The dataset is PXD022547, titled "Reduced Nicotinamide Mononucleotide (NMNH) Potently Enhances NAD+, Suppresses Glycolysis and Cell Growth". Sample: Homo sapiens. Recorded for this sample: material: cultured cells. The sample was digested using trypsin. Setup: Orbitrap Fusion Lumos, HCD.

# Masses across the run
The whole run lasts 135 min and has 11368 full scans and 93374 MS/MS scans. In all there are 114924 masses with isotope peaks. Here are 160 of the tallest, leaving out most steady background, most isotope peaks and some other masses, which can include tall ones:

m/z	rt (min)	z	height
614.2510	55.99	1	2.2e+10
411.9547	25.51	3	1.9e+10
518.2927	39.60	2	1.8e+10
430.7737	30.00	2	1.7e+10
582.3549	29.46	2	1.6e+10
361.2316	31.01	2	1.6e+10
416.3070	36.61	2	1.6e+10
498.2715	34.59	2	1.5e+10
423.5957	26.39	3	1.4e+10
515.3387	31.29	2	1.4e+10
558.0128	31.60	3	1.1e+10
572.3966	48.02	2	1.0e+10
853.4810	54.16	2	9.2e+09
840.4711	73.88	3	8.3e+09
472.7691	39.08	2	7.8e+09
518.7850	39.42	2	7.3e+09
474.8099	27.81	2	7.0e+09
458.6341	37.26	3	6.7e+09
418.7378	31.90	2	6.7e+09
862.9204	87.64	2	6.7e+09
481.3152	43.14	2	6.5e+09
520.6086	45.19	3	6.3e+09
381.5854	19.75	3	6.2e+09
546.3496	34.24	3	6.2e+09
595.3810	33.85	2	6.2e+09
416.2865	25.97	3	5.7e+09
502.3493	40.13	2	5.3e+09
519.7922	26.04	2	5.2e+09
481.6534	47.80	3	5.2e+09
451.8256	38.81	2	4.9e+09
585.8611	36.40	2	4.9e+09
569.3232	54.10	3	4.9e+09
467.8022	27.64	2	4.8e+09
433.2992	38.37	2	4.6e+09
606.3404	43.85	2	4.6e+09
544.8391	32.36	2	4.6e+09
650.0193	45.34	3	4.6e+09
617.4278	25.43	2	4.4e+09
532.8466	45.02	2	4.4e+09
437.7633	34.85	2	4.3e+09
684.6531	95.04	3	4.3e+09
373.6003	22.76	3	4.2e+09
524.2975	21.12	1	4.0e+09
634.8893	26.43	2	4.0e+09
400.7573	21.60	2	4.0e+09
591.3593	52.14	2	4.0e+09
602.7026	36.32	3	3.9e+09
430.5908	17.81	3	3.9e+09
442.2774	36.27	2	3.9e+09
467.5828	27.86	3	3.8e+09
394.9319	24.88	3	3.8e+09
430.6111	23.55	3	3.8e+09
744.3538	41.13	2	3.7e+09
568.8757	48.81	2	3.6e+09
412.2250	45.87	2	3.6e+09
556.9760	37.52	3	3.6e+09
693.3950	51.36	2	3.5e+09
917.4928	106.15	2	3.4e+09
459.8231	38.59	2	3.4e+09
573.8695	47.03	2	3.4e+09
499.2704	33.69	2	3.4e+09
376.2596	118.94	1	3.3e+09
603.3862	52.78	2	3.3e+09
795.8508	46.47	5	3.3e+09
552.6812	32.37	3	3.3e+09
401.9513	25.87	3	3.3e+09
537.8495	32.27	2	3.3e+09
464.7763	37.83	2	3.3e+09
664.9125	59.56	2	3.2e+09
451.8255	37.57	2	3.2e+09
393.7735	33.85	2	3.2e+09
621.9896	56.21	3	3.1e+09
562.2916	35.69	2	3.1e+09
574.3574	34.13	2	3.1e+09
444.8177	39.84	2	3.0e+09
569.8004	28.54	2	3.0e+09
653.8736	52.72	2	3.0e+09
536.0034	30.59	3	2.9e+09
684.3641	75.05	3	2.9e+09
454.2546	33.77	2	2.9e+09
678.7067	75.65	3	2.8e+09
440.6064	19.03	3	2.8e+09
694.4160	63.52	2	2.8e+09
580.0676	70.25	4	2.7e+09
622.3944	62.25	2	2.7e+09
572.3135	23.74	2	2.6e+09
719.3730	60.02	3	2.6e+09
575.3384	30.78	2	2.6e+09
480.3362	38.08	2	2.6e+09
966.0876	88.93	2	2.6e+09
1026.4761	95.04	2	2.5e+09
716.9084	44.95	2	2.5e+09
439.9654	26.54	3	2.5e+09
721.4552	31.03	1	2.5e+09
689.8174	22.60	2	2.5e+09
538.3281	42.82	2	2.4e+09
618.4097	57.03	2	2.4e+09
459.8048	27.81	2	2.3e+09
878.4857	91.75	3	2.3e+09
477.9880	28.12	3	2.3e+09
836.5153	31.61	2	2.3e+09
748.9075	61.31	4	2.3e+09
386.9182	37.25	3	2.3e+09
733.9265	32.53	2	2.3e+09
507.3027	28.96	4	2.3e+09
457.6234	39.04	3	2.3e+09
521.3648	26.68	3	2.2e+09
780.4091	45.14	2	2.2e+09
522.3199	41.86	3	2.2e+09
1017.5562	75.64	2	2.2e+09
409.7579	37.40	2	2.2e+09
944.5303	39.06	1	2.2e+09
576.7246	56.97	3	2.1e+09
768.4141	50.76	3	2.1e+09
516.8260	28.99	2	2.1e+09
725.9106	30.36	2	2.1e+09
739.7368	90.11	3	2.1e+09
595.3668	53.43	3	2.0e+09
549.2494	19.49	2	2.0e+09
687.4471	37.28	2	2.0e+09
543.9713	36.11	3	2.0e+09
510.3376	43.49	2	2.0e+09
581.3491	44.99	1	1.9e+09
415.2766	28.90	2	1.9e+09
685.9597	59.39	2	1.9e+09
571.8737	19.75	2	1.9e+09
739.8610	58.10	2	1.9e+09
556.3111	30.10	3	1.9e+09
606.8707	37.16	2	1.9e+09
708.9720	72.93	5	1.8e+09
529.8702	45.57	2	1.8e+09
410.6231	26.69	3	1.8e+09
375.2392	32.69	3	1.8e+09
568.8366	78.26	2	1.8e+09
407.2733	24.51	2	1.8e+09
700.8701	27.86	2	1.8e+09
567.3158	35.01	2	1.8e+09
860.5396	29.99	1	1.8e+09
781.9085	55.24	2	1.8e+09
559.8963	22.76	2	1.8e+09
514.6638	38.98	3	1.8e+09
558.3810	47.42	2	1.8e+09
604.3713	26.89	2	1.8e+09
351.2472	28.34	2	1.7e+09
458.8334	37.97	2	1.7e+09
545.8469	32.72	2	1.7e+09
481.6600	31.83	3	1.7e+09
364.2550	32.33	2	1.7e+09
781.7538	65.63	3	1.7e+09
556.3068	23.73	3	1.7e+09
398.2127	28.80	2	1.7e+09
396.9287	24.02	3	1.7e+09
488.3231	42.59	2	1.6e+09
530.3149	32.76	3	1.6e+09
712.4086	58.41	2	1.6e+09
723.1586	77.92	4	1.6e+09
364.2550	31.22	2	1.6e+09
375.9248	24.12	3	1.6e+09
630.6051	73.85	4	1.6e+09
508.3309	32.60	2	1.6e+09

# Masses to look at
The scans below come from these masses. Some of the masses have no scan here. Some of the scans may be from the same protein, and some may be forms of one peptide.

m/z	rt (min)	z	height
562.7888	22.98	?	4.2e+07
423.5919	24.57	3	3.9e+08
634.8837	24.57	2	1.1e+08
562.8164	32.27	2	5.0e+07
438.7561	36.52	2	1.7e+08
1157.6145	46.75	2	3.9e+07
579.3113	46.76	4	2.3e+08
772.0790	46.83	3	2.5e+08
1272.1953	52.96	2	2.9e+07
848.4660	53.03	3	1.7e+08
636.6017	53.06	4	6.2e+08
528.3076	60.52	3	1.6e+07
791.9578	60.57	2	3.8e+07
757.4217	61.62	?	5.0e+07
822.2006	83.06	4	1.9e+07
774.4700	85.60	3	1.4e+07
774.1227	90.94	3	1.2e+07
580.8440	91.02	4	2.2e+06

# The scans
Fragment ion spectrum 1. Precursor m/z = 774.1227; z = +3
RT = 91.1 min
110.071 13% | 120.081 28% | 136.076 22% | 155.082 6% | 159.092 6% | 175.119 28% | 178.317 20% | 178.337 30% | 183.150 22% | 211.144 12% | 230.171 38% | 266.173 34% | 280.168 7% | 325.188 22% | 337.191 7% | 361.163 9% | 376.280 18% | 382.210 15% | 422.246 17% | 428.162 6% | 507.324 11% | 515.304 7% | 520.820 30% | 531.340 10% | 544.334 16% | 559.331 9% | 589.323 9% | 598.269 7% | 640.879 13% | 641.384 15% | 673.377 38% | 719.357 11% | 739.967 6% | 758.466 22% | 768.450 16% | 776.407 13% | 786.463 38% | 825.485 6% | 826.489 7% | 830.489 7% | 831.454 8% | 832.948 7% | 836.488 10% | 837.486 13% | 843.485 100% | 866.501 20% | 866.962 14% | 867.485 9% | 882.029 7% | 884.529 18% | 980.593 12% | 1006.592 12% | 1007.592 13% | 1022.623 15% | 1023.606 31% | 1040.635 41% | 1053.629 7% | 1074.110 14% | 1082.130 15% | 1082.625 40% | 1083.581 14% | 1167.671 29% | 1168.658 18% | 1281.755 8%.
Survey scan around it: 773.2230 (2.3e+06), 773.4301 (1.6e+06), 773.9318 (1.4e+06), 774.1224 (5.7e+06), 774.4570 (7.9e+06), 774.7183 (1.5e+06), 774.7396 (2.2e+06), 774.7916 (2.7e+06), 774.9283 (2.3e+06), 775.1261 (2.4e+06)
Interpreted peaks: 175.119 is y1 +R | 531.340 is y4 +VTR | 266.173 is y4^2 | 830.489 is y7 +LAD | 1040.635 is y9 +PL | 520.820 is y9^2 | 559.331 is b2 +[TMT6plex]-K[Lactyl]E | 280.168 is b2^2 | 673.377 is b4 +GG | 337.191 is b4^2 | 786.463 is b5 +L | 843.485 is b6 +G | 422.246 is b6^2 | 1053.629 is b8 +PL | 1167.671 is b9 +N | 640.879 is b10^2 +I | 1022.623 is y9-H2O | 1023.606 is y9-NH3 | 825.485 is b6-H2O | 758.466 is a5 | 768.450 is parent-NH3^3 | 155.082 is internal GP | 183.150 is internal PL-CO | 211.144 is internal PL | 325.188 is internal PLN | 382.210 is internal GPLN | 230.171 is intact tag | 641.384 is b10^2 isotope
Best candidate: [TMT6plex]-K[Lactyl]EGGLGPLNIPLLADVTRR (0.75)
Protein: Peroxiredoxin-2 (PRDX2, P32119), if the peptide is right

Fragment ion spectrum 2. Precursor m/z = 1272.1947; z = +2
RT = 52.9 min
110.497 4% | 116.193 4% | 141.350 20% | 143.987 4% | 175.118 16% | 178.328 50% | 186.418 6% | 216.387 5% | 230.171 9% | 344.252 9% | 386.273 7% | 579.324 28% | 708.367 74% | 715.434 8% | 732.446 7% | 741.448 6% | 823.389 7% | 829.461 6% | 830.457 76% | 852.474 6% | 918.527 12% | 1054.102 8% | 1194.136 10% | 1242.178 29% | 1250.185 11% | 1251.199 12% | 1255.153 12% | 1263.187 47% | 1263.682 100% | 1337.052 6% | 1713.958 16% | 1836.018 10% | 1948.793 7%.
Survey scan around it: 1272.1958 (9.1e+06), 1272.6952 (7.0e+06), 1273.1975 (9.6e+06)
Interpreted peaks: 175.118 is y1 +R | 579.324 is y5 | 708.367 is y6 +E | 823.389 is y7 +D | 1713.958 is y13 | 386.273 is b1 +[TMT6plex]-R | 715.434 is b4 +LSE | 830.457 is b5 +D | 1836.018 is b12 | 918.527 is b12^2 | 852.474 is b11-NH3^2 | 1263.187 is parent-H2O^2 | 1263.682 is parent-NH3^2 | 230.171 is intact tag
Best candidate: [TMT6plex]-RLSEDYGVLK[TMT6plex]TDEGIAYR (0.90)
Protein: Peroxiredoxin-2 (PRDX2, P32119)

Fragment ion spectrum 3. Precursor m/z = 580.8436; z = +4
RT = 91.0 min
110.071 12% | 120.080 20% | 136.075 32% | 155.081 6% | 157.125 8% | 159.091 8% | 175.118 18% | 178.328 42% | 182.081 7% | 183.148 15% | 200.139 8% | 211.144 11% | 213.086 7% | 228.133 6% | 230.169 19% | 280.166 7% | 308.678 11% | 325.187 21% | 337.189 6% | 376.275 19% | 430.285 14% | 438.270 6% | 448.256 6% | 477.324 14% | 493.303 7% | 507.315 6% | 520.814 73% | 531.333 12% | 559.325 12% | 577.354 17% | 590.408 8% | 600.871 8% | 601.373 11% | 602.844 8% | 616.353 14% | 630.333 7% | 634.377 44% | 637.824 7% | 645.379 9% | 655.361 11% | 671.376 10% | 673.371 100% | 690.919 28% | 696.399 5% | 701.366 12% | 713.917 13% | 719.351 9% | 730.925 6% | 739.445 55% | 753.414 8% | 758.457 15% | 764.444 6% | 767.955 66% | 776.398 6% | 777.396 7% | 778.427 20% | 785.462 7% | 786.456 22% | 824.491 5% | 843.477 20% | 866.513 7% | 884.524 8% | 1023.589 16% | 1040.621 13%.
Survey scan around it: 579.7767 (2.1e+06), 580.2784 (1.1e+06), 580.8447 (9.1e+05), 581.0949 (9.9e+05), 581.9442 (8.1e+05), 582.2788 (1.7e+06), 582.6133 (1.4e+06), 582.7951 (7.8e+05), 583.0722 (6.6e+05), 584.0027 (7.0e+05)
Interpreted peaks: 175.118 is y1 +R | 531.333 is y4 +VTR | 1040.621 is y9 | 520.814 is y9^2 | 577.354 is y10^2 +I | 634.377 is y11^2 +N | 690.919 is y12^2 +L | 739.445 is y13^2 +P | 493.303 is y13^3 | 767.955 is y14^2 +G | 824.491 is y15^2 +L | 430.285 is b1 +[TMT6plex]-K[Lactyl] | 559.325 is b2 +E | 280.166 is b2^2 | 616.353 is b3 +G | 308.678 is b3^2 | 673.371 is b4 +G | 337.189 is b4^2 | 786.456 is b5 +L | 843.477 is b6 +G | 1023.589 is y9-NH3 | 730.925 is y13-NH3^2 | 655.361 is b4-H2O | 645.379 is a4 | 758.457 is a5 | 155.081 is internal GP | 183.148 is internal PL-CO | 200.139 is internal LN-CO | 211.144 is internal PL | 228.133 is internal LN | 325.187 is internal PLN | 438.270 is internal PLNI | 230.169 is intact tag
Best candidate: [TMT6plex]-K[Lactyl]EGGLGPLNIPLLADVTRR (0.75)
Protein: Peroxiredoxin-2 (PRDX2, P32119), if the peptide is right

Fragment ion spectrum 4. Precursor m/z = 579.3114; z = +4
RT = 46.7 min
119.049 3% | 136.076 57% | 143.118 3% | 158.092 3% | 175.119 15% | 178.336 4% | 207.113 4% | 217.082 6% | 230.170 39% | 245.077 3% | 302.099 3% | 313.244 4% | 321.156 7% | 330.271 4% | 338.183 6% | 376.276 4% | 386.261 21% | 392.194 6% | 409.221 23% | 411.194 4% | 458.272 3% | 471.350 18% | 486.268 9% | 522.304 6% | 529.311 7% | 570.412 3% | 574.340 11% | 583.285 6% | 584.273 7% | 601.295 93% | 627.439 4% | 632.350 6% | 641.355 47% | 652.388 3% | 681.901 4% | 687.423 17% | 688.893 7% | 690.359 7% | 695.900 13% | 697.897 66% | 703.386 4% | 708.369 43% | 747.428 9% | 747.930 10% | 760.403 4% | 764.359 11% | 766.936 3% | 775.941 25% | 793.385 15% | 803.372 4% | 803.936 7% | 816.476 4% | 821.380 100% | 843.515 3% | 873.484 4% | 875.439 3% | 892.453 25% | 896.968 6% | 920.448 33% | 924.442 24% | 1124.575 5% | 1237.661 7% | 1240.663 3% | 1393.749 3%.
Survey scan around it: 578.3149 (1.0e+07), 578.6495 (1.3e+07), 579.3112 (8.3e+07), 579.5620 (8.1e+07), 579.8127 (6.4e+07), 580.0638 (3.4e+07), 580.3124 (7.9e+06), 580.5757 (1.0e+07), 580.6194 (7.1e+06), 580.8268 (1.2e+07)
Compared with scan 2, the neutral mass is about 229.16 Da lighter. Shared peaks include that scan's y1 and y6. Moved by the same mass, divided by the ion's charge: scan 2's b4 to 486.268, b5 to 601.295, b12^2 to 803.936.
Interpreted peaks: 175.119 is y1 +R | 338.183 is y2 +Y | 409.221 is y3 +A | 522.304 is y4 +I | 708.369 is y6 +EG | 924.442 is y8 +TD | 641.355 is y9^2 +K[TMT6plex] | 697.897 is y10^2 +L | 747.428 is y11^2 +V | 775.941 is y12^2 +G | 486.268 is b4 | 601.295 is b5 +D | 764.359 is b6 +Y | 821.380 is b7 +G | 411.194 is b7^2 | 920.448 is b8 +V | 695.900 is b10^2 +LK[TMT6plex] | 803.936 is b12^2 +TD | 896.968 is b14^2 +EG | 158.092 is y1-NH3 | 321.156 is y2-NH3 | 392.194 is y3-NH3 | 690.359 is y6-H2O | 632.350 is y9-H2O^2 | 688.893 is y10-H2O^2 | 766.936 is y12-H2O^2 | 583.285 is b5-H2O | 584.273 is b5-NH3 | 803.372 is b7-H2O | 458.272 is a4 | 793.385 is a7 | 892.453 is a8 | 217.082 is internal SE | 245.077 is internal ED | 302.099 is internal DEG | 471.350 is internal LK[TMT6plex] | 574.340 is internal K[TMT6plex]TD | 627.439 is internal GVLK[TMT6plex] | 687.423 is internal LK[TMT6plex]TD | 703.386 is internal K[TMT6plex]TDE | 136.076 is Y immonium | 230.170 is intact tag | 747.930 is y11^2 isotope
Best candidate: RLSEDYGVLK[TMT6plex]TDEGIAYR (0.99)
Protein: Peroxiredoxin-2 (PRDX2, P32119)

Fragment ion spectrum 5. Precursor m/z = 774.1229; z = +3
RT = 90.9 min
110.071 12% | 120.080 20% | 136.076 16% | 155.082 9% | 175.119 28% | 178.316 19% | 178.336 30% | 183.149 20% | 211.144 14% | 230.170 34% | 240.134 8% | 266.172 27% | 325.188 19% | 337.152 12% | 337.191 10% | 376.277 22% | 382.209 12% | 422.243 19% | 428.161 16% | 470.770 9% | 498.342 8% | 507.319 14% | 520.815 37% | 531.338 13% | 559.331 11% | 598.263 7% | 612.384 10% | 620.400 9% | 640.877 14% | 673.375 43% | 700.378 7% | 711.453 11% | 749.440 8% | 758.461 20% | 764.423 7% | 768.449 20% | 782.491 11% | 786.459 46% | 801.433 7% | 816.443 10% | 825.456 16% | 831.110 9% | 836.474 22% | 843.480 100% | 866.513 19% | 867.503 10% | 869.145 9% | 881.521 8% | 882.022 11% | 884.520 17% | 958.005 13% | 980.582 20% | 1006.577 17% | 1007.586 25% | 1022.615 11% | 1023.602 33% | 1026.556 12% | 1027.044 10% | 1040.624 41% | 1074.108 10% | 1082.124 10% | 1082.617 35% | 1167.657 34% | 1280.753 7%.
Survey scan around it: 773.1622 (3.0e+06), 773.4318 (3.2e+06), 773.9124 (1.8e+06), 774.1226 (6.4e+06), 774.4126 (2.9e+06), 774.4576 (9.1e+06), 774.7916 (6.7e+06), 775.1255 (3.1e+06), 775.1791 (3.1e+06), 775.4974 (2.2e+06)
Interpreted peaks: 175.119 is y1 +R | 531.338 is y4 +VTR | 266.172 is y4^2 | 1040.624 is y9 | 520.815 is y9^2 | 881.521 is y17^2 | 559.331 is b2 +[TMT6plex]-K[Lactyl]E | 673.375 is b4 +GG | 337.191 is b4^2 | 786.459 is b5 +L | 843.480 is b6 +G | 422.243 is b6^2 | 470.770 is b7^2 +P | 1167.657 is b9 +LN | 1280.753 is b10 +I | 640.877 is b10^2 | 700.378 is y6-NH3 | 1022.615 is y9-H2O | 1023.602 is y9-NH3 | 758.461 is a5 | 768.449 is parent-NH3^3 | 155.082 is internal GP | 183.149 is internal PL-CO | 211.144 is internal PL | 325.188 is internal PLN | 382.209 is internal GPLN | 230.170 is intact tag | 882.022 is y17^2 isotope
Best candidate: [TMT6plex]-K[Lactyl]EGGLGPLNIPLLADVTRR (0.75)
Protein: Peroxiredoxin-2 (PRDX2, P32119), if the peptide is right

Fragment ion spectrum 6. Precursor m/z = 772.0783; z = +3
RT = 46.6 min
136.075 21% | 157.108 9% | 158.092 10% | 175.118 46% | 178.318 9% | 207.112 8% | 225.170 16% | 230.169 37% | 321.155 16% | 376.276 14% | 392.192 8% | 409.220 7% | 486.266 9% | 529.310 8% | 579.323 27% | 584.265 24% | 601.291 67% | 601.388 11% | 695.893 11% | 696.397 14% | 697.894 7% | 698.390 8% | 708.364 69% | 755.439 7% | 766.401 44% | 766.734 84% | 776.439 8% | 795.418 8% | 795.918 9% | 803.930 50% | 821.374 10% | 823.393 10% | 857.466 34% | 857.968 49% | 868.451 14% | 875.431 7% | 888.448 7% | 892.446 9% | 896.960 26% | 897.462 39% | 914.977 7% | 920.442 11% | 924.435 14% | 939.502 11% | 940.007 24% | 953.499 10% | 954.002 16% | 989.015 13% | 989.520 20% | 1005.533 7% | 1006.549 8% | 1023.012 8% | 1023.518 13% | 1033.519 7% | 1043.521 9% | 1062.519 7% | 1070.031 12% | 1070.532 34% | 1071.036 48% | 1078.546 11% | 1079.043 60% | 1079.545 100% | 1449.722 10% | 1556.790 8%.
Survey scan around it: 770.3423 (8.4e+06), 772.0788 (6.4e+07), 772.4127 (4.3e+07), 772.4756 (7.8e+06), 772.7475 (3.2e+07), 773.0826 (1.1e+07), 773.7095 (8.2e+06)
Same neutral mass as scan 4, in a different charge state and at about the same time. The peaks in common include scan 4's b10^2, b12^2, b14^2, y1, y3, y6, y8 and y10^2.
Interpreted peaks: 175.118 is y1 +R | 409.220 is y3 +AY | 579.323 is y5 +GI | 708.364 is y6 +E | 823.393 is y7 +D | 924.435 is y8 +T | 697.894 is y10^2 +LK[TMT6plex] | 857.466 is y13^2 +YGV | 914.977 is y14^2 +D | 1023.012 is y16^2 +SE | 1079.545 is y17^2 +L | 486.266 is b4 | 601.291 is b5 +D | 821.374 is b7 +YG | 920.442 is b8 +V | 1033.519 is b9 +L | 695.893 is b10^2 +K[TMT6plex] | 803.930 is b12^2 +TD | 868.451 is b13^2 +E | 896.960 is b14^2 +G | 953.499 is b15^2 +I | 989.015 is b16^2 +A | 1070.532 is b17^2 +Y | 157.108 is y1-H2O | 158.092 is y1-NH3 | 321.155 is y2-NH3 | 392.192 is y3-NH3 | 1071.036 is y17-NH3^2 | 584.265 is b5-NH3 | 795.418 is b12-NH3^2 | 888.448 is b14-NH3^2 | 892.446 is a8 | 1005.533 is a9 | 766.401 is parent-NH3^3 | 136.075 is Y immonium | 230.169 is intact tag | 696.397 is b10^2 isotope | 698.390 is y10^2 isotope | 766.734 is parent-NH3^3 isotope | 795.918 is b12-NH3^2 isotope | 857.968 is y13^2 isotope | 897.462 is b14^2 isotope | 954.002 is b15^2 isotope | 989.520 is b16^2 isotope | 1023.518 is y16^2 isotope
Best candidate: RLSEDYGVLK[TMT6plex]TDEGIAYR (0.99)
Protein: Peroxiredoxin-2 (PRDX2, P32119)

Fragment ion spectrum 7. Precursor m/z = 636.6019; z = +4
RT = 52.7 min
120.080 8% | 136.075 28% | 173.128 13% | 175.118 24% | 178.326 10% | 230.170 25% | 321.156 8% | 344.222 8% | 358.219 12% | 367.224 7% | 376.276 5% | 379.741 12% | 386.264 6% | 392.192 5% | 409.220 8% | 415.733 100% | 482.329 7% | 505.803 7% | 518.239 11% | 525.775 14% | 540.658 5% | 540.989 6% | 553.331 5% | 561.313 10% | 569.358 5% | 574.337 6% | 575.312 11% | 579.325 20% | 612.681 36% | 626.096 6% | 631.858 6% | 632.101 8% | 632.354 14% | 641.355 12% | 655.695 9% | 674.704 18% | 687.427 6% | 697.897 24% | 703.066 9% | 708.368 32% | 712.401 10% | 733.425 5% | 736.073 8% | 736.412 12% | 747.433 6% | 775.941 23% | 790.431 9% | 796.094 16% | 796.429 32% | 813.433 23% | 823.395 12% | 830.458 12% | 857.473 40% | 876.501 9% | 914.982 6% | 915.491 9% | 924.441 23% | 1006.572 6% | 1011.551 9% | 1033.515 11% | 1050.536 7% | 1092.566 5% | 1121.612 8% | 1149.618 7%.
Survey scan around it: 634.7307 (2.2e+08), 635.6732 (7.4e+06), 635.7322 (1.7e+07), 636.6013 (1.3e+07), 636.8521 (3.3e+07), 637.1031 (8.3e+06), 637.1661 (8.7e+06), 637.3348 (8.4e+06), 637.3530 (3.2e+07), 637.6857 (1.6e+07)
The same neutral mass as scan 2, in a different charge state and at about the same time. Recurring here: scan 2's b5, y1, y5, y6 and y7.
Interpreted peaks: 175.118 is y1 +R | 409.220 is y3 +AY | 579.325 is y5 +GI | 708.368 is y6 +E | 823.395 is y7 +D | 924.441 is y8 +T | 641.355 is y9^2 +K[TMT6plex] | 697.897 is y10^2 +L | 747.433 is y11^2 +V | 775.941 is y12^2 +G | 857.473 is y13^2 +Y | 914.982 is y14^2 +D | 358.219 is b4^2 | 830.458 is b5 +D | 415.733 is b5^2 | 1050.536 is b7 +YG | 525.775 is b7^2 | 1149.618 is b8 +V | 575.312 is b8^2 | 631.858 is b9^2 +L | 540.658 is b10^3 +K[TMT6plex] | 574.337 is b11^3 +T | 612.681 is b12^3 +D | 655.695 is b13^3 +E | 1011.551 is b14^2 +G | 674.704 is b14^3 | 712.401 is b15^3 +I | 736.073 is b16^3 +A | 790.431 is b17^3 +Y | 321.156 is y2-NH3 | 392.192 is y3-NH3 | 482.329 is b2-NH3 | 569.358 is b3-NH3 | 813.433 is b5-NH3 | 1033.515 is b7-NH3 | 1121.612 is a8 | 632.101 is parent-H2O^4 | 687.427 is internal LK[TMT6plex]TD | 136.075 is Y immonium | 230.170 is intact tag | 540.989 is b10^3 isotope | 632.354 is parent-H2O^4 isotope | 736.412 is b16^3 isotope | 915.491 is y14^2 isotope
Best candidate: [TMT6plex]-RLSEDYGVLK[TMT6plex]TDEGIAYR (0.99)
Protein: Peroxiredoxin-2 (PRDX2, P32119)

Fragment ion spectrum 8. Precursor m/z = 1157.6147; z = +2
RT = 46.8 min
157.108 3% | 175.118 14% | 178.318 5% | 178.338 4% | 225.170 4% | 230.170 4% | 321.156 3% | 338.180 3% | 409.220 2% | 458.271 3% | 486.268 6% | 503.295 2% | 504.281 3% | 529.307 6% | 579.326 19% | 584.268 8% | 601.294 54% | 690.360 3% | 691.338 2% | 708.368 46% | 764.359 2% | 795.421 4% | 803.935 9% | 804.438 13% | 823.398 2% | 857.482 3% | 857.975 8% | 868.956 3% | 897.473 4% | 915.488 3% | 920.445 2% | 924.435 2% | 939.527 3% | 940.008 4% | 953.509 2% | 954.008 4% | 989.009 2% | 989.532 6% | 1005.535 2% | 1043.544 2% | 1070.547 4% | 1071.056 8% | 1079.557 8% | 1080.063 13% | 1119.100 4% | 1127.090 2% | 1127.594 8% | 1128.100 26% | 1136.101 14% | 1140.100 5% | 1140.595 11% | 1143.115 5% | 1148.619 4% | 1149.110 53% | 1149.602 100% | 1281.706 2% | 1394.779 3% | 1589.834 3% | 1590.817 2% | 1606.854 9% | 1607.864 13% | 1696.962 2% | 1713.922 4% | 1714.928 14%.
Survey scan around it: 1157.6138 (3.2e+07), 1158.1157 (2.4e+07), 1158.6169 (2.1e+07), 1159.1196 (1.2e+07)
The same neutral mass as scan 4, in a different charge state and at about the same time. Shared peaks include that scan's b6, b8, b12^2, y1, y2, y3, y6 and y8.
Interpreted peaks: 175.118 is y1 +R | 338.180 is y2 +Y | 409.220 is y3 +A | 579.326 is y5 +GI | 708.368 is y6 +E | 823.398 is y7 +D | 924.435 is y8 +T | 1281.706 is y9 +K[TMT6plex] | 1394.779 is y10 +L | 1713.922 is y13 +YGV | 857.482 is y13^2 | 1079.557 is y17^2 | 486.268 is b4 | 601.294 is b5 +D | 764.359 is b6 +Y | 920.445 is b8 +GV | 1606.854 is b12 | 803.935 is b12^2 | 953.509 is b15^2 +EGI | 989.009 is b16^2 +A | 1070.547 is b17^2 +Y | 157.108 is y1-H2O | 321.156 is y2-NH3 | 690.360 is y6-H2O | 691.338 is y6-NH3 | 1071.056 is y17-NH3^2 | 584.268 is b5-NH3 | 1589.834 is b12-NH3 | 795.421 is b12-NH3^2 | 458.271 is a4 | 1148.619 is parent-H2O^2 | 1149.110 is parent-NH3^2 | 230.170 is intact tag | 804.438 is b12^2 isotope | 954.008 is b15^2 isotope | 1080.063 is y17^2 isotope | 1149.602 is parent-NH3^2 isotope | 1607.864 is b12 isotope
Best candidate: RLSEDYGVLK[TMT6plex]TDEGIAYR (0.99)
Protein: Peroxiredoxin-2 (PRDX2, P32119)

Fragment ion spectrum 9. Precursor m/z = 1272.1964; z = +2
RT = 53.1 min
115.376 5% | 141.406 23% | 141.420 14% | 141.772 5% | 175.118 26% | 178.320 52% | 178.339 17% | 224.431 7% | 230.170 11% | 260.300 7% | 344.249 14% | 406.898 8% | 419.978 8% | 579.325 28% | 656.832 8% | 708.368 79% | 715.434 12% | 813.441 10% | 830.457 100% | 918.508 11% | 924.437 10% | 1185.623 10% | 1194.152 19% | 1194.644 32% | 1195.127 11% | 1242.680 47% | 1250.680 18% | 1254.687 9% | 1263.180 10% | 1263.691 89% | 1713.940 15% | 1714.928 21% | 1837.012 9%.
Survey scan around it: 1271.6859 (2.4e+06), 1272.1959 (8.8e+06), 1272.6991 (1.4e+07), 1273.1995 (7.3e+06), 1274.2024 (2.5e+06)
Same neutral mass as scan 7, in a different charge state and at about the same time. Shared peaks include that scan's b5, y1, y5, y6 and y8.
Interpreted peaks: 175.118 is y1 +R | 579.325 is y5 | 708.368 is y6 +E | 924.437 is y8 +TD | 1713.940 is y13 | 715.434 is b4 | 830.457 is b5 +D | 918.508 is b12^2 | 813.441 is b5-NH3 | 1263.180 is parent-H2O^2 | 1263.691 is parent-NH3^2 | 230.170 is intact tag
Best candidate: [TMT6plex]-RLSEDYGVLK[TMT6plex]TDEGIAYR (0.90)
Protein: Peroxiredoxin-2 (PRDX2, P32119)

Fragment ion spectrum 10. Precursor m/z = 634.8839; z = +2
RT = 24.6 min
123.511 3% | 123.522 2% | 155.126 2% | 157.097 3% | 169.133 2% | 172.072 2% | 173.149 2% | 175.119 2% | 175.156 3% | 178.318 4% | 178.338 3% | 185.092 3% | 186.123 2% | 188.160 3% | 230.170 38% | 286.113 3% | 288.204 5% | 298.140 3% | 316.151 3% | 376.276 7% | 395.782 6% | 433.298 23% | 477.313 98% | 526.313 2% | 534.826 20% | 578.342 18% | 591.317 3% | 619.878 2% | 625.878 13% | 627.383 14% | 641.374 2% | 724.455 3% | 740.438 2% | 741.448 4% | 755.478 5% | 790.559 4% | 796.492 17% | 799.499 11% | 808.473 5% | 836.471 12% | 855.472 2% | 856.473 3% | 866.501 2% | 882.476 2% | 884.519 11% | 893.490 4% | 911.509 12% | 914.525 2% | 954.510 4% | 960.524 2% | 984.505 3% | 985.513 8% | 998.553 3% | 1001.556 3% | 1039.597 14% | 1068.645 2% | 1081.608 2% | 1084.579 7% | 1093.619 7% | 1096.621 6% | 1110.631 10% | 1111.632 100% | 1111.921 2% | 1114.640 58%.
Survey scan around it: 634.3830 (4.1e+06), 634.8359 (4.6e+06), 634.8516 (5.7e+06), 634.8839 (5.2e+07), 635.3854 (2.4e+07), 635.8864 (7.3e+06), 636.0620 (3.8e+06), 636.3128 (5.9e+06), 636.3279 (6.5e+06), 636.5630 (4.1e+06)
Interpreted peaks: 376.276 is y1 +K[TMT6plex] | 433.298 is y2 +G | 790.559 is y3 +K[TMT6plex] | 477.313 is y4^2 +Y | 1068.645 is y5 +D | 534.826 is y5^2 | 578.342 is y6^2 +S | 316.151 is b3 +LSD | 836.471 is b5 +YK[TMT6plex] | 893.490 is b6 +G | 526.313 is y5-NH3^2 | 298.140 is b3-H2O | 808.473 is a5 | 625.878 is parent-H2O^2 | 230.170 is intact tag
Best candidate: LSDYK[TMT6plex]GK[TMT6plex] (0.99)
Protein: Peroxiredoxin-2 (PRDX2, P32119) (or a close relative)

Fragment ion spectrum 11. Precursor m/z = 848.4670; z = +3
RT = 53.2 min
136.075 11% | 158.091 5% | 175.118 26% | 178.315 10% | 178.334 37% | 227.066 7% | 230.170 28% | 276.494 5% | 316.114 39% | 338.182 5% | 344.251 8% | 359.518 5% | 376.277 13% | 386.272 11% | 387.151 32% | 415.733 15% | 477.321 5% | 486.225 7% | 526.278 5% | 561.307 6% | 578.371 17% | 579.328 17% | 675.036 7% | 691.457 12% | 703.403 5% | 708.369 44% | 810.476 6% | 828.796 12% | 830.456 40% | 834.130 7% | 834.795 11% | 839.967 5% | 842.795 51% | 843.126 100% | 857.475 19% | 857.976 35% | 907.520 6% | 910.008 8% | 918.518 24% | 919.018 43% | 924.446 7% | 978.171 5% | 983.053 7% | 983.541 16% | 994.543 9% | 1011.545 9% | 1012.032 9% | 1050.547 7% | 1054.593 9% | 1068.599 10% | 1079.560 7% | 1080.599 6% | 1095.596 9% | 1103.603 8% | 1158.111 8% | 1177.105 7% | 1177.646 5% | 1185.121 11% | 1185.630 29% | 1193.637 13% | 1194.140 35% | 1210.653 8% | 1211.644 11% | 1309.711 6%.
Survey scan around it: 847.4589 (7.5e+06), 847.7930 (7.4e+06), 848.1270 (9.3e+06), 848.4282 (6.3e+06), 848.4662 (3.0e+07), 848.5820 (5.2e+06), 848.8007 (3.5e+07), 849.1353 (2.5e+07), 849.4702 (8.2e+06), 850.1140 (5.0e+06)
Same neutral mass as scan 7, at another charge. Shared peaks include scan 7's b5^2, b7, b14^2, y1, y5, y6, y8 and y13^2.
Interpreted peaks: 175.118 is y1 +R | 338.182 is y2 +Y | 579.328 is y5 +GIA | 708.369 is y6 +E | 924.446 is y8 +TD | 857.475 is y13^2 | 1079.560 is y17^2 | 386.272 is b1 +[TMT6plex]-R | 830.456 is b5 | 415.733 is b5^2 | 1050.547 is b7 +YG | 810.476 is b10^2 +VLK[TMT6plex] | 918.518 is b12^2 +TD | 983.053 is b13^2 +E | 1011.545 is b14^2 +G | 1103.603 is b16^2 +IA | 1185.121 is b17^2 +Y | 158.091 is y1-NH3 | 910.008 is b12-NH3^2 | 842.795 is parent-NH3^3 | 136.075 is Y immonium | 230.170 is intact tag | 843.126 is parent-NH3^3 isotope | 857.976 is y13^2 isotope | 919.018 is b12^2 isotope | 1185.630 is b17^2 isotope
Best candidate: [TMT6plex]-RLSEDYGVLK[TMT6plex]TDEGIAYR (0.99)
Protein: Peroxiredoxin-2 (PRDX2, P32119)

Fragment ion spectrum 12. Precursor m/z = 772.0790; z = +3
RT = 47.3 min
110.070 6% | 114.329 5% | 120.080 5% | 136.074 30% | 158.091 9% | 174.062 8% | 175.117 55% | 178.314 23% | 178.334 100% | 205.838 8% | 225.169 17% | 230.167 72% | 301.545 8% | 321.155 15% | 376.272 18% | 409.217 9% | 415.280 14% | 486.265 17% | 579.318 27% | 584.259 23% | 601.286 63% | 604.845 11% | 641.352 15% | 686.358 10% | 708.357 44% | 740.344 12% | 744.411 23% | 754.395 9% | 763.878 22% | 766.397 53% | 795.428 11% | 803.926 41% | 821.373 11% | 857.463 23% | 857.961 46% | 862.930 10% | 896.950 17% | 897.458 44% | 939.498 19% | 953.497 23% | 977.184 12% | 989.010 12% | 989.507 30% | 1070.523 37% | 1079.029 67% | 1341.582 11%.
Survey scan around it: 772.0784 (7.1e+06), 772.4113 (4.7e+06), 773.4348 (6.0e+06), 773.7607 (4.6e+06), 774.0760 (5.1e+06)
Same neutral mass as scan 8, in a different charge state and at about the same time. The peaks in common include scan 8's b12^2, b15^2, b16^2, y1, y3, y5, y6 and y13^2.
Interpreted peaks: 175.117 is y1 +R | 409.217 is y3 +AY | 579.318 is y5 +GI | 708.357 is y6 +E | 641.352 is y9^2 +K[TMT6plex]TD | 857.463 is y13^2 | 486.265 is b4 | 601.286 is b5 +D | 821.373 is b7 +YG | 803.926 is b12^2 | 896.950 is b14^2 +EG | 953.497 is b15^2 +I | 989.010 is b16^2 +A | 158.091 is y1-NH3 | 321.155 is y2-NH3 | 584.259 is b5-NH3 | 795.428 is b12-NH3^2 | 766.397 is parent-NH3^3 | 136.074 is Y immonium | 230.167 is intact tag
Best candidate: RLSEDYGVLK[TMT6plex]TDEGIAYR (0.99)
Protein: Peroxiredoxin-2 (PRDX2, P32119)

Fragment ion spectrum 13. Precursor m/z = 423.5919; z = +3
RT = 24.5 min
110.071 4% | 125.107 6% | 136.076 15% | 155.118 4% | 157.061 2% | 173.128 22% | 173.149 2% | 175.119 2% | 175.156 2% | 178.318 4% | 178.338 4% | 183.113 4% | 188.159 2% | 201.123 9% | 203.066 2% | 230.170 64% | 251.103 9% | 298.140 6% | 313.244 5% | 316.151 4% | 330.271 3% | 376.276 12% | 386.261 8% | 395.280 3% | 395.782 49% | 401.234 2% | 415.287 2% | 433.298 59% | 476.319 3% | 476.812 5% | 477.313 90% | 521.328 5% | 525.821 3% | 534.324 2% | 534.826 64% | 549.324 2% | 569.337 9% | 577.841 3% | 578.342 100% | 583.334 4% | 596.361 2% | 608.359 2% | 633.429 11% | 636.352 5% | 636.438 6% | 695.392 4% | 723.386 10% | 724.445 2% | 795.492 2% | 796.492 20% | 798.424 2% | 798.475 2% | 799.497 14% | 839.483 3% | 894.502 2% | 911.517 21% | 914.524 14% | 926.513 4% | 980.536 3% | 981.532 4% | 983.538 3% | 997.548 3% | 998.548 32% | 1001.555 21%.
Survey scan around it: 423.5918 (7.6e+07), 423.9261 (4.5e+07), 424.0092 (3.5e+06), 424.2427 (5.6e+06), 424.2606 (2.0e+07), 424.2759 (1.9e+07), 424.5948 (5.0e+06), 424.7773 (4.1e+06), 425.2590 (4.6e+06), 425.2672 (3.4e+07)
The same neutral mass as scan 10, at another charge and at about the same time. The peaks in common include that scan's b3, y1, y2, y4^2, y5^2 and y6^2.
Interpreted peaks: 376.276 is y1 +K[TMT6plex] | 433.298 is y2 +G | 395.782 is y3^2 +K[TMT6plex] | 477.313 is y4^2 +Y | 534.826 is y5^2 +D | 578.342 is y6^2 +S | 201.123 is b2 +LS | 316.151 is b3 +D | 415.287 is y2-H2O | 525.821 is y5-H2O^2 | 569.337 is y6-H2O^2 | 183.113 is b2-H2O | 298.140 is b3-H2O | 173.128 is a2 | 203.066 is internal SD | 521.328 is internal YK[TMT6plex] | 636.352 is internal DYK[TMT6plex] | 723.386 is internal SDYK[TMT6plex] | 136.076 is Y immonium | 230.170 is intact tag
Best candidate: LSDYK[TMT6plex]GK[TMT6plex] (0.99)
Protein: Peroxiredoxin-2 (PRDX2, P32119) (or a close relative)

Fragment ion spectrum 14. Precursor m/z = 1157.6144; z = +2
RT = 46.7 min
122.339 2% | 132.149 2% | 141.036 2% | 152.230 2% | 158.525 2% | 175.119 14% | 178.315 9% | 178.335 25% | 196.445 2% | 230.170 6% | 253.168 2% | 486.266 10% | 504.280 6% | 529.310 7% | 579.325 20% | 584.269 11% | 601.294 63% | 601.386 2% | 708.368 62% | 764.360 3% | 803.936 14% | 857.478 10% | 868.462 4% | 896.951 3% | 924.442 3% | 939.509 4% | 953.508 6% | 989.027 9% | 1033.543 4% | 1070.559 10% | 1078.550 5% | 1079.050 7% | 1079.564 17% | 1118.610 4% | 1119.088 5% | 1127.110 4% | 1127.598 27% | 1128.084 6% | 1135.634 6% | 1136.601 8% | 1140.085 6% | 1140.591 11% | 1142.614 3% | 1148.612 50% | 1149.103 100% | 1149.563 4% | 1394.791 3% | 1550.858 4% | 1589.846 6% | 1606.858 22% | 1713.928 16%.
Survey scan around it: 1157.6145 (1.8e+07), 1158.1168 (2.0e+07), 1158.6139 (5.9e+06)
The same precursor as scan 8 and at about the same time. Shared peaks include that scan's y1, y5, y6, y8, y10, y13, y13^2 and y17^2.
Interpreted peaks: 175.119 is y1 +R | 579.325 is y5 | 708.368 is y6 +E | 924.442 is y8 +TD | 1394.791 is y10 +LK[TMT6plex] | 1550.858 is y12 +GV | 1713.928 is y13 +Y | 857.478 is y13^2 | 1079.564 is y17^2 | 486.266 is b4 | 601.294 is b5 +D | 764.360 is b6 +Y | 1033.543 is b9 +GVL | 1606.858 is b12 +K[TMT6plex]TD | 803.936 is b12^2 | 868.462 is b13^2 +E | 953.508 is b15^2 +GI | 989.027 is b16^2 +A | 1070.559 is b17^2 +Y | 253.168 is b2-NH3 | 584.269 is b5-NH3 | 1589.846 is b12-NH3 | 1148.612 is parent-H2O^2 | 1149.103 is parent-NH3^2 | 230.170 is intact tag
Best candidate: RLSEDYGVLK[TMT6plex]TDEGIAYR (0.99)
Protein: Peroxiredoxin-2 (PRDX2, P32119)

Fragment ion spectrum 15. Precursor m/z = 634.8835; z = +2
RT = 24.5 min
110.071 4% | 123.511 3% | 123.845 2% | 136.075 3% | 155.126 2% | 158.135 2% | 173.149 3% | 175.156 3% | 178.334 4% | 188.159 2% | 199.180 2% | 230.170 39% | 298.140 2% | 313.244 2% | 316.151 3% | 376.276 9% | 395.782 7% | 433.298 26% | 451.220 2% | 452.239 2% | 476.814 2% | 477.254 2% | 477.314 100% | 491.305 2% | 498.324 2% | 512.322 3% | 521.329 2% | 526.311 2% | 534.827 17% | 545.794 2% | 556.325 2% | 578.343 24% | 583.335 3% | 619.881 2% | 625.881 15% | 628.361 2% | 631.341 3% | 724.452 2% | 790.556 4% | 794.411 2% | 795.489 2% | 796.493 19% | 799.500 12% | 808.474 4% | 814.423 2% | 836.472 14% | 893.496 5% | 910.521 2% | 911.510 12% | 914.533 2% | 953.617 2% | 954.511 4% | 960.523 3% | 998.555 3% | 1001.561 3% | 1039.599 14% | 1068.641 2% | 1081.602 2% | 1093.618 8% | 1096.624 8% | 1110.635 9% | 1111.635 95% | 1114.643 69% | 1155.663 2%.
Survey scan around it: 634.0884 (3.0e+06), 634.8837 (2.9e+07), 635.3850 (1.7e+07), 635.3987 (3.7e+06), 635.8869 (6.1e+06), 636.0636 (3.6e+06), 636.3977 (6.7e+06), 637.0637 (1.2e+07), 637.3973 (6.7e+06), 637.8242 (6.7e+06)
Same precursor as scan 10 and at about the same time. Shared peaks include that scan's b6, y1, y2, y3, y4^2, y5, y5^2 and y6^2.
Interpreted peaks: 376.276 is y1 +K[TMT6plex] | 433.298 is y2 +G | 790.556 is y3 +K[TMT6plex] | 953.617 is y4 +Y | 477.314 is y4^2 | 1068.641 is y5 +D | 534.827 is y5^2 | 578.343 is y6^2 +S | 316.151 is b3 +LSD | 836.472 is b5 +YK[TMT6plex] | 893.496 is b6 +G | 526.311 is y5-NH3^2 | 298.140 is b3-H2O | 808.474 is a5 | 625.881 is parent-H2O^2 | 136.075 is Y immonium | 230.170 is intact tag
Best candidate: LSDYK[TMT6plex]GK[TMT6plex] (0.99)
Protein: Peroxiredoxin-2 (PRDX2, P32119) (or a close relative)

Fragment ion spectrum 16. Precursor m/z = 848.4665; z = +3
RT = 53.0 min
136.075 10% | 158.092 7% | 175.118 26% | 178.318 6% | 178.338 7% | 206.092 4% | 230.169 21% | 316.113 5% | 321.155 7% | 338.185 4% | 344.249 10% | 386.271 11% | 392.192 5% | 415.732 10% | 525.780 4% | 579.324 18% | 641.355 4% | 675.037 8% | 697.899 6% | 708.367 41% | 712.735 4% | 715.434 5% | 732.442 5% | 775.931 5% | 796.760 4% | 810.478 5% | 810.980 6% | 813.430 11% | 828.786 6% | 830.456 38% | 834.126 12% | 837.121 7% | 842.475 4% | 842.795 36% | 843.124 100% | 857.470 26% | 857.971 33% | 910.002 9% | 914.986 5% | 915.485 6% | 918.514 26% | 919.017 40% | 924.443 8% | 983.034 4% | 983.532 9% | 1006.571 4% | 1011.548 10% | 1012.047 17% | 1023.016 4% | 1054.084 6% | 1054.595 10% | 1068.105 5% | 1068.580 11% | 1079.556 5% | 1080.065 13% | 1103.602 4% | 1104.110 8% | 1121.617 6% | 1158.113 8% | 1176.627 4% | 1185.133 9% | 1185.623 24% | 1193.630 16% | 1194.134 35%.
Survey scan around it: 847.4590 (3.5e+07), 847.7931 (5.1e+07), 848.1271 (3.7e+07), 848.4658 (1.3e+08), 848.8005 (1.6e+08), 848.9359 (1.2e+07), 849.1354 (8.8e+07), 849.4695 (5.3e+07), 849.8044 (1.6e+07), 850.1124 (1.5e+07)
Same neutral mass as scan 9, at another charge and at about the same time. Recurring here: scan 9's b4, b5, b12^2, y1, y5, y6 and y8.
Interpreted peaks: 175.118 is y1 +R | 338.185 is y2 +Y | 579.324 is y5 +GIA | 708.367 is y6 +E | 924.443 is y8 +TD | 641.355 is y9^2 +K[TMT6plex] | 697.899 is y10^2 +L | 775.931 is y12^2 +GV | 857.470 is y13^2 +Y | 914.986 is y14^2 +D | 1023.016 is y16^2 +SE | 1079.556 is y17^2 +L | 386.271 is b1 +[TMT6plex]-R | 715.434 is b4 +LSE | 830.456 is b5 +D | 415.732 is b5^2 | 525.780 is b7^2 +YG | 810.478 is b10^2 +VLK[TMT6plex] | 918.514 is b12^2 +TD | 983.034 is b13^2 +E | 1011.548 is b14^2 +G | 1068.105 is b15^2 +I | 1103.602 is b16^2 +A | 1185.133 is b17^2 +Y | 158.092 is y1-NH3 | 321.155 is y2-NH3 | 392.192 is y3-NH3 | 813.430 is b5-NH3 | 910.002 is b12-NH3^2 | 1176.627 is b17-NH3^2 | 842.475 is parent-H2O^3 | 842.795 is parent-NH3^3 | 136.075 is Y immonium | 230.169 is intact tag | 810.980 is b10^2 isotope | 843.124 is parent-NH3^3 isotope | 857.971 is y13^2 isotope | 915.485 is y14^2 isotope | 919.017 is b12^2 isotope | 1012.047 is b14^2 isotope | 1104.110 is b16^2 isotope
Best candidate: [TMT6plex]-RLSEDYGVLK[TMT6plex]TDEGIAYR (0.99)
Protein: Peroxiredoxin-2 (PRDX2, P32119)

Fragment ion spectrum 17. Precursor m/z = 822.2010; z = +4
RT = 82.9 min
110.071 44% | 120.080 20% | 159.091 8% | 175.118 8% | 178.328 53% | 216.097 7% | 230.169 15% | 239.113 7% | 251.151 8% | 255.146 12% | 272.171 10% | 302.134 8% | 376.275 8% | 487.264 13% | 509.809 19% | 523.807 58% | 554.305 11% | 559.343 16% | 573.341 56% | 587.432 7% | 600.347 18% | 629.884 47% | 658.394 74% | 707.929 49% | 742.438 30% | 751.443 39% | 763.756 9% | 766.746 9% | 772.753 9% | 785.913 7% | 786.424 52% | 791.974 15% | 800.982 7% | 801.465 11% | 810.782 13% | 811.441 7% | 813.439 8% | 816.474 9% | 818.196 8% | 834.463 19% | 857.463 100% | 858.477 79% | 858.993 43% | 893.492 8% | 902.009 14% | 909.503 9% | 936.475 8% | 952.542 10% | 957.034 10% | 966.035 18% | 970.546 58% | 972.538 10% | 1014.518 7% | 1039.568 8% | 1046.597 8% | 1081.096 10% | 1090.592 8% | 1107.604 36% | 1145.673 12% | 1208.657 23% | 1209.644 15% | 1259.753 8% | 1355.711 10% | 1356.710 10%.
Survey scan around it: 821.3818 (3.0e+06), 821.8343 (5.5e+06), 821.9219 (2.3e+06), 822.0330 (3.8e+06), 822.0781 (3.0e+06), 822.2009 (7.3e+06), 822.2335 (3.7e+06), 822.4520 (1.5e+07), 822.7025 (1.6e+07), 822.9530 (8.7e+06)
Interpreted peaks: 175.118 is y1 +R | 272.171 is y2 +P | 487.264 is y4 +NT | 600.347 is y5 +I | 786.424 is y6 +W | 857.463 is y7 +A | 970.546 is y8 +L | 1107.604 is y9 +H | 554.305 is y9^2 | 1208.657 is y10 +T | 1355.711 is y11 +F | 785.913 is y13^2 +SQ | 936.475 is y16^2 +SVD | 1014.518 is y18^2 +GV | 587.432 is b1 +[TMT6plex]-K[TMT6plex] | 1046.597 is b5 | 523.807 is b5^2 | 1145.673 is b6 +V | 573.341 is b6^2 | 629.884 is b7^2 +L | 658.394 is b8^2 +G | 707.929 is b9^2 +V | 751.443 is b10^2 +S | 800.982 is b11^2 +V | 902.009 is b13^2 +DS | 966.035 is b14^2 +Q | 1039.568 is b15^2 +F | 772.753 is b17^3 +TH | 255.146 is y2-NH3 | 952.542 is y8-H2O | 1090.592 is y9-NH3 | 742.438 is b10-H2O^2 | 791.974 is b11-H2O^2 | 893.492 is b13-NH3^2 | 957.034 is b14-H2O^2 | 1081.096 is b16-H2O^2 | 216.097 is internal SQ | 239.113 is internal TH | 251.151 is internal HL | 302.134 is internal SVD | 110.071 is H immonium | 120.080 is F immonium | 159.091 is W immonium | 230.169 is intact tag | 1356.710 is y11 isotope
Best candidate: [TMT6plex]-K[TMT6plex]LGC[Carbamidomethyl]EVLGVSVDSQFTHLAWINTPR (0.99)
Protein: Peroxiredoxin-2 (PRDX2, P32119)

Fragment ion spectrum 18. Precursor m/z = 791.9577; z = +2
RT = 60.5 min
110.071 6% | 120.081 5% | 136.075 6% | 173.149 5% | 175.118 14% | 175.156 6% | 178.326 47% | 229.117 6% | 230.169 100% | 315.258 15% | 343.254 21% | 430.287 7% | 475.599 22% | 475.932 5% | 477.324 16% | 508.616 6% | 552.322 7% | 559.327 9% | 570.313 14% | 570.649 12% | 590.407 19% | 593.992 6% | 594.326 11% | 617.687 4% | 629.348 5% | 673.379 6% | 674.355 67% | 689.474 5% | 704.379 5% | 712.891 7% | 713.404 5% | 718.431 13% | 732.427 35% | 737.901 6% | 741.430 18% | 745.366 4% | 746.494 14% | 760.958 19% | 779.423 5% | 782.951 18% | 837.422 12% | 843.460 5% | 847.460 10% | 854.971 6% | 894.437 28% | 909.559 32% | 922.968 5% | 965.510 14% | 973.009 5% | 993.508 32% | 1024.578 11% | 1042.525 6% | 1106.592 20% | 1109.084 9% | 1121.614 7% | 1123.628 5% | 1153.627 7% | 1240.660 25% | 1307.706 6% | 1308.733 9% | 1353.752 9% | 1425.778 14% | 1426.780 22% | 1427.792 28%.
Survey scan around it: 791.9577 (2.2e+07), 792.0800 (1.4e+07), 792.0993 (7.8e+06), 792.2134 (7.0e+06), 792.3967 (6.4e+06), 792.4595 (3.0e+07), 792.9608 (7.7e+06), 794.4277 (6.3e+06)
Interpreted peaks: 477.324 is y2 +K[TMT6plex]T | 590.407 is y3 +L | 689.474 is y4 +V | 746.494 is y5 +G | 909.559 is y6 +Y | 1024.578 is y7 +D | 1153.627 is y8 +E | 1240.660 is y9 +S | 343.254 is b1 +[TMT6plex]-L | 430.287 is b2 +S | 559.327 is b3 +E | 674.355 is b4 +D | 837.422 is b5 +Y | 894.437 is b6 +G | 993.508 is b7 +V | 1106.592 is b8 +L | 732.427 is b9^2 +K[TMT6plex] | 315.258 is a1 | 965.510 is a7 | 782.951 is parent-H2O^2 | 136.075 is Y immonium | 230.169 is intact tag
Best candidate: [TMT6plex]-LSEDYGVLK[TMT6plex]T (0.99)
Protein: Peroxiredoxin-2 (PRDX2, P32119)

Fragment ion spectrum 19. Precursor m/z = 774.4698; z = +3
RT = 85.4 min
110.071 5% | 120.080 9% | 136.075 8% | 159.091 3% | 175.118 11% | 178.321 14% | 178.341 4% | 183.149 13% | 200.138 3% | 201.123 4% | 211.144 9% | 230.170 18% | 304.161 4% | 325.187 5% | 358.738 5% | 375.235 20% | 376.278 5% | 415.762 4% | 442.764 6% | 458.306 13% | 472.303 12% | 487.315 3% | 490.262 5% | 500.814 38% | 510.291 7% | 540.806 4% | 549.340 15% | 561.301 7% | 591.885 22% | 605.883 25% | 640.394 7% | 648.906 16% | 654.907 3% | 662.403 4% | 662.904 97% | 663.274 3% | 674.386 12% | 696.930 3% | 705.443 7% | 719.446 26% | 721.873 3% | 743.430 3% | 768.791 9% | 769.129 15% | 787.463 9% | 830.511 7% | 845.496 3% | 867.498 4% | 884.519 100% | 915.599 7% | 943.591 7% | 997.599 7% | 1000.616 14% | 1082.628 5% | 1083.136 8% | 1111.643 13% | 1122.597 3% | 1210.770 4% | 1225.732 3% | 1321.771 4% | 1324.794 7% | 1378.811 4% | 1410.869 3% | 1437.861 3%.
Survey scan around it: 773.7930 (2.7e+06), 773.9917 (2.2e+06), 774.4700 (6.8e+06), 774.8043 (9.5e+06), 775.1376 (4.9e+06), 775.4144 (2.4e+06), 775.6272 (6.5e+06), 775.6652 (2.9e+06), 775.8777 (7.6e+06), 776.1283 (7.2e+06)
Interpreted peaks: 175.118 is y1 +R | 375.235 is y3 +VT | 490.262 is y4 +D | 561.301 is y5 +A | 674.386 is y6 +L | 787.463 is y7 +L | 884.519 is y8 +P | 442.764 is y8^2 | 997.599 is y9 +I | 1111.643 is y10 +N | 1321.771 is y12 +PL | 1378.811 is y13 +G | 358.738 is b2^2 +[TMT6plex]-K[TMT6plex]E | 830.511 is b4 +GG | 415.762 is b4^2 | 943.591 is b5 +L | 472.303 is b5^2 | 1000.616 is b6 +G | 500.814 is b6^2 | 549.340 is b7^2 +P | 1210.770 is b8 +L | 605.883 is b8^2 | 1324.794 is b9 +N | 662.904 is b9^2 | 1437.861 is b10 +I | 719.446 is b10^2 | 867.498 is y8-NH3 | 915.599 is a5 | 768.791 is parent-NH3^3 | 183.149 is internal PL-CO | 201.123 is internal VT | 211.144 is internal PL | 325.187 is internal PLN | 510.291 is internal PLLAD | 230.170 is intact tag | 769.129 is parent-NH3^3 isotope
Best candidate: [TMT6plex]-K[TMT6plex]EGGLGPLNIPLLADVTR (0.99)
Protein: Peroxiredoxin-2 (PRDX2, P32119)

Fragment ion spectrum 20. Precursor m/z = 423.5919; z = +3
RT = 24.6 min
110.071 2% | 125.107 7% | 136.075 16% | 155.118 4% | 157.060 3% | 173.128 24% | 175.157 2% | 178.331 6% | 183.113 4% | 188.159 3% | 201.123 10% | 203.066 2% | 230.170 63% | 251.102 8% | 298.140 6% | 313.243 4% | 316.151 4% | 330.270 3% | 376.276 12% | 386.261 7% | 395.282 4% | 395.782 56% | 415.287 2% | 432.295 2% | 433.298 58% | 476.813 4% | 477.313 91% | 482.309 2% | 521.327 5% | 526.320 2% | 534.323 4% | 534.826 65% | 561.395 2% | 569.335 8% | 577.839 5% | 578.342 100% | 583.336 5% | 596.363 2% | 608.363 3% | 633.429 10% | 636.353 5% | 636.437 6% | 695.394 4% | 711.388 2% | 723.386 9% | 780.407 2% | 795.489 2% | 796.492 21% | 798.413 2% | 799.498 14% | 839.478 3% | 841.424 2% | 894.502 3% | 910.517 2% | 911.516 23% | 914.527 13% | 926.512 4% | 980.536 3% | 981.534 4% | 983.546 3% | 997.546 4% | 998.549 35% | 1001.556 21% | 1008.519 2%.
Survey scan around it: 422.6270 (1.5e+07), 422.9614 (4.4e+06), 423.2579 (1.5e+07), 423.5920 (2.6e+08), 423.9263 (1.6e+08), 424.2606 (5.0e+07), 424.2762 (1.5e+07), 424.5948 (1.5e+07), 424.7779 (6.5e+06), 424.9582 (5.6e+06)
Same precursor as scan 13 and at about the same time. Shared peaks include that scan's b2, b3, y1, y2, y3^2, y4^2, y5^2 and y6^2.
Interpreted peaks: 376.276 is y1 +K[TMT6plex] | 433.298 is y2 +G | 395.782 is y3^2 +K[TMT6plex] | 477.313 is y4^2 +Y | 534.826 is y5^2 +D | 578.342 is y6^2 +S | 201.123 is b2 +LS | 316.151 is b3 +D | 415.287 is y2-H2O | 569.335 is y6-H2O^2 | 183.113 is b2-H2O | 298.140 is b3-H2O | 173.128 is a2 | 203.066 is internal SD | 521.327 is internal YK[TMT6plex] | 636.353 is internal DYK[TMT6plex] | 723.386 is internal SDYK[TMT6plex] | 136.075 is Y immonium | 230.170 is intact tag
Best candidate: LSDYK[TMT6plex]GK[TMT6plex] (0.99)
Protein: Peroxiredoxin-2 (PRDX2, P32119) (or a close relative)

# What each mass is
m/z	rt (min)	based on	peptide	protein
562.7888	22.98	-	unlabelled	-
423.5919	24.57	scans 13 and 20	LSDYK[TMT6plex]GK[TMT6plex]	PRDX2 (or a close relative)
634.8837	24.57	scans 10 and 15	LSDYK[TMT6plex]GK[TMT6plex]	PRDX2 (or a close relative)
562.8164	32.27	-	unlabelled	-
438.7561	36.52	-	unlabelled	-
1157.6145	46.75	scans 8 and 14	RLSEDYGVLK[TMT6plex]TDEGIAYR	PRDX2
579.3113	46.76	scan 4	RLSEDYGVLK[TMT6plex]TDEGIAYR	PRDX2
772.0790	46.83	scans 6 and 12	RLSEDYGVLK[TMT6plex]TDEGIAYR	PRDX2
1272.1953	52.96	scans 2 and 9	[TMT6plex]-RLSEDYGVLK[TMT6plex]TDEGIAYR	PRDX2
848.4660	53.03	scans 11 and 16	[TMT6plex]-RLSEDYGVLK[TMT6plex]TDEGIAYR	PRDX2
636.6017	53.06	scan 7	[TMT6plex]-RLSEDYGVLK[TMT6plex]TDEGIAYR	PRDX2
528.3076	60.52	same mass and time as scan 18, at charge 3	[TMT6plex]-LSEDYGVLK[TMT6plex]T	PRDX2
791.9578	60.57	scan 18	[TMT6plex]-LSEDYGVLK[TMT6plex]T	PRDX2
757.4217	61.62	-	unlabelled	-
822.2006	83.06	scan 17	[TMT6plex]-K[TMT6plex]LGC[Carbamidomethyl]EVLGVSVDSQFTHLAWINTPR	PRDX2
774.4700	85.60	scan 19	[TMT6plex]-K[TMT6plex]EGGLGPLNIPLLADVTR	PRDX2
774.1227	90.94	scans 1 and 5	[TMT6plex]-K[Lactyl]EGGLGPLNIPLLADVTRR (uncertain)	PRDX2, if the peptide is right
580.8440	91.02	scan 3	[TMT6plex]-K[Lactyl]EGGLGPLNIPLLADVTRR (uncertain)	PRDX2, if the peptide is right

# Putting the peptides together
- Scans 2, 4, 6, 7, 8, 9, 10, 11, 12, 13, 14, 15, 16, 17, 18, 19 and 20: 5 peptides of Peroxiredoxin-2 (PRDX2, P32119). These scans cover residues 30-36 and 67-127 of its 198 residues. 1 of the peptides could also come from a close relative. Scans 1, 3 and 5 may belong here too.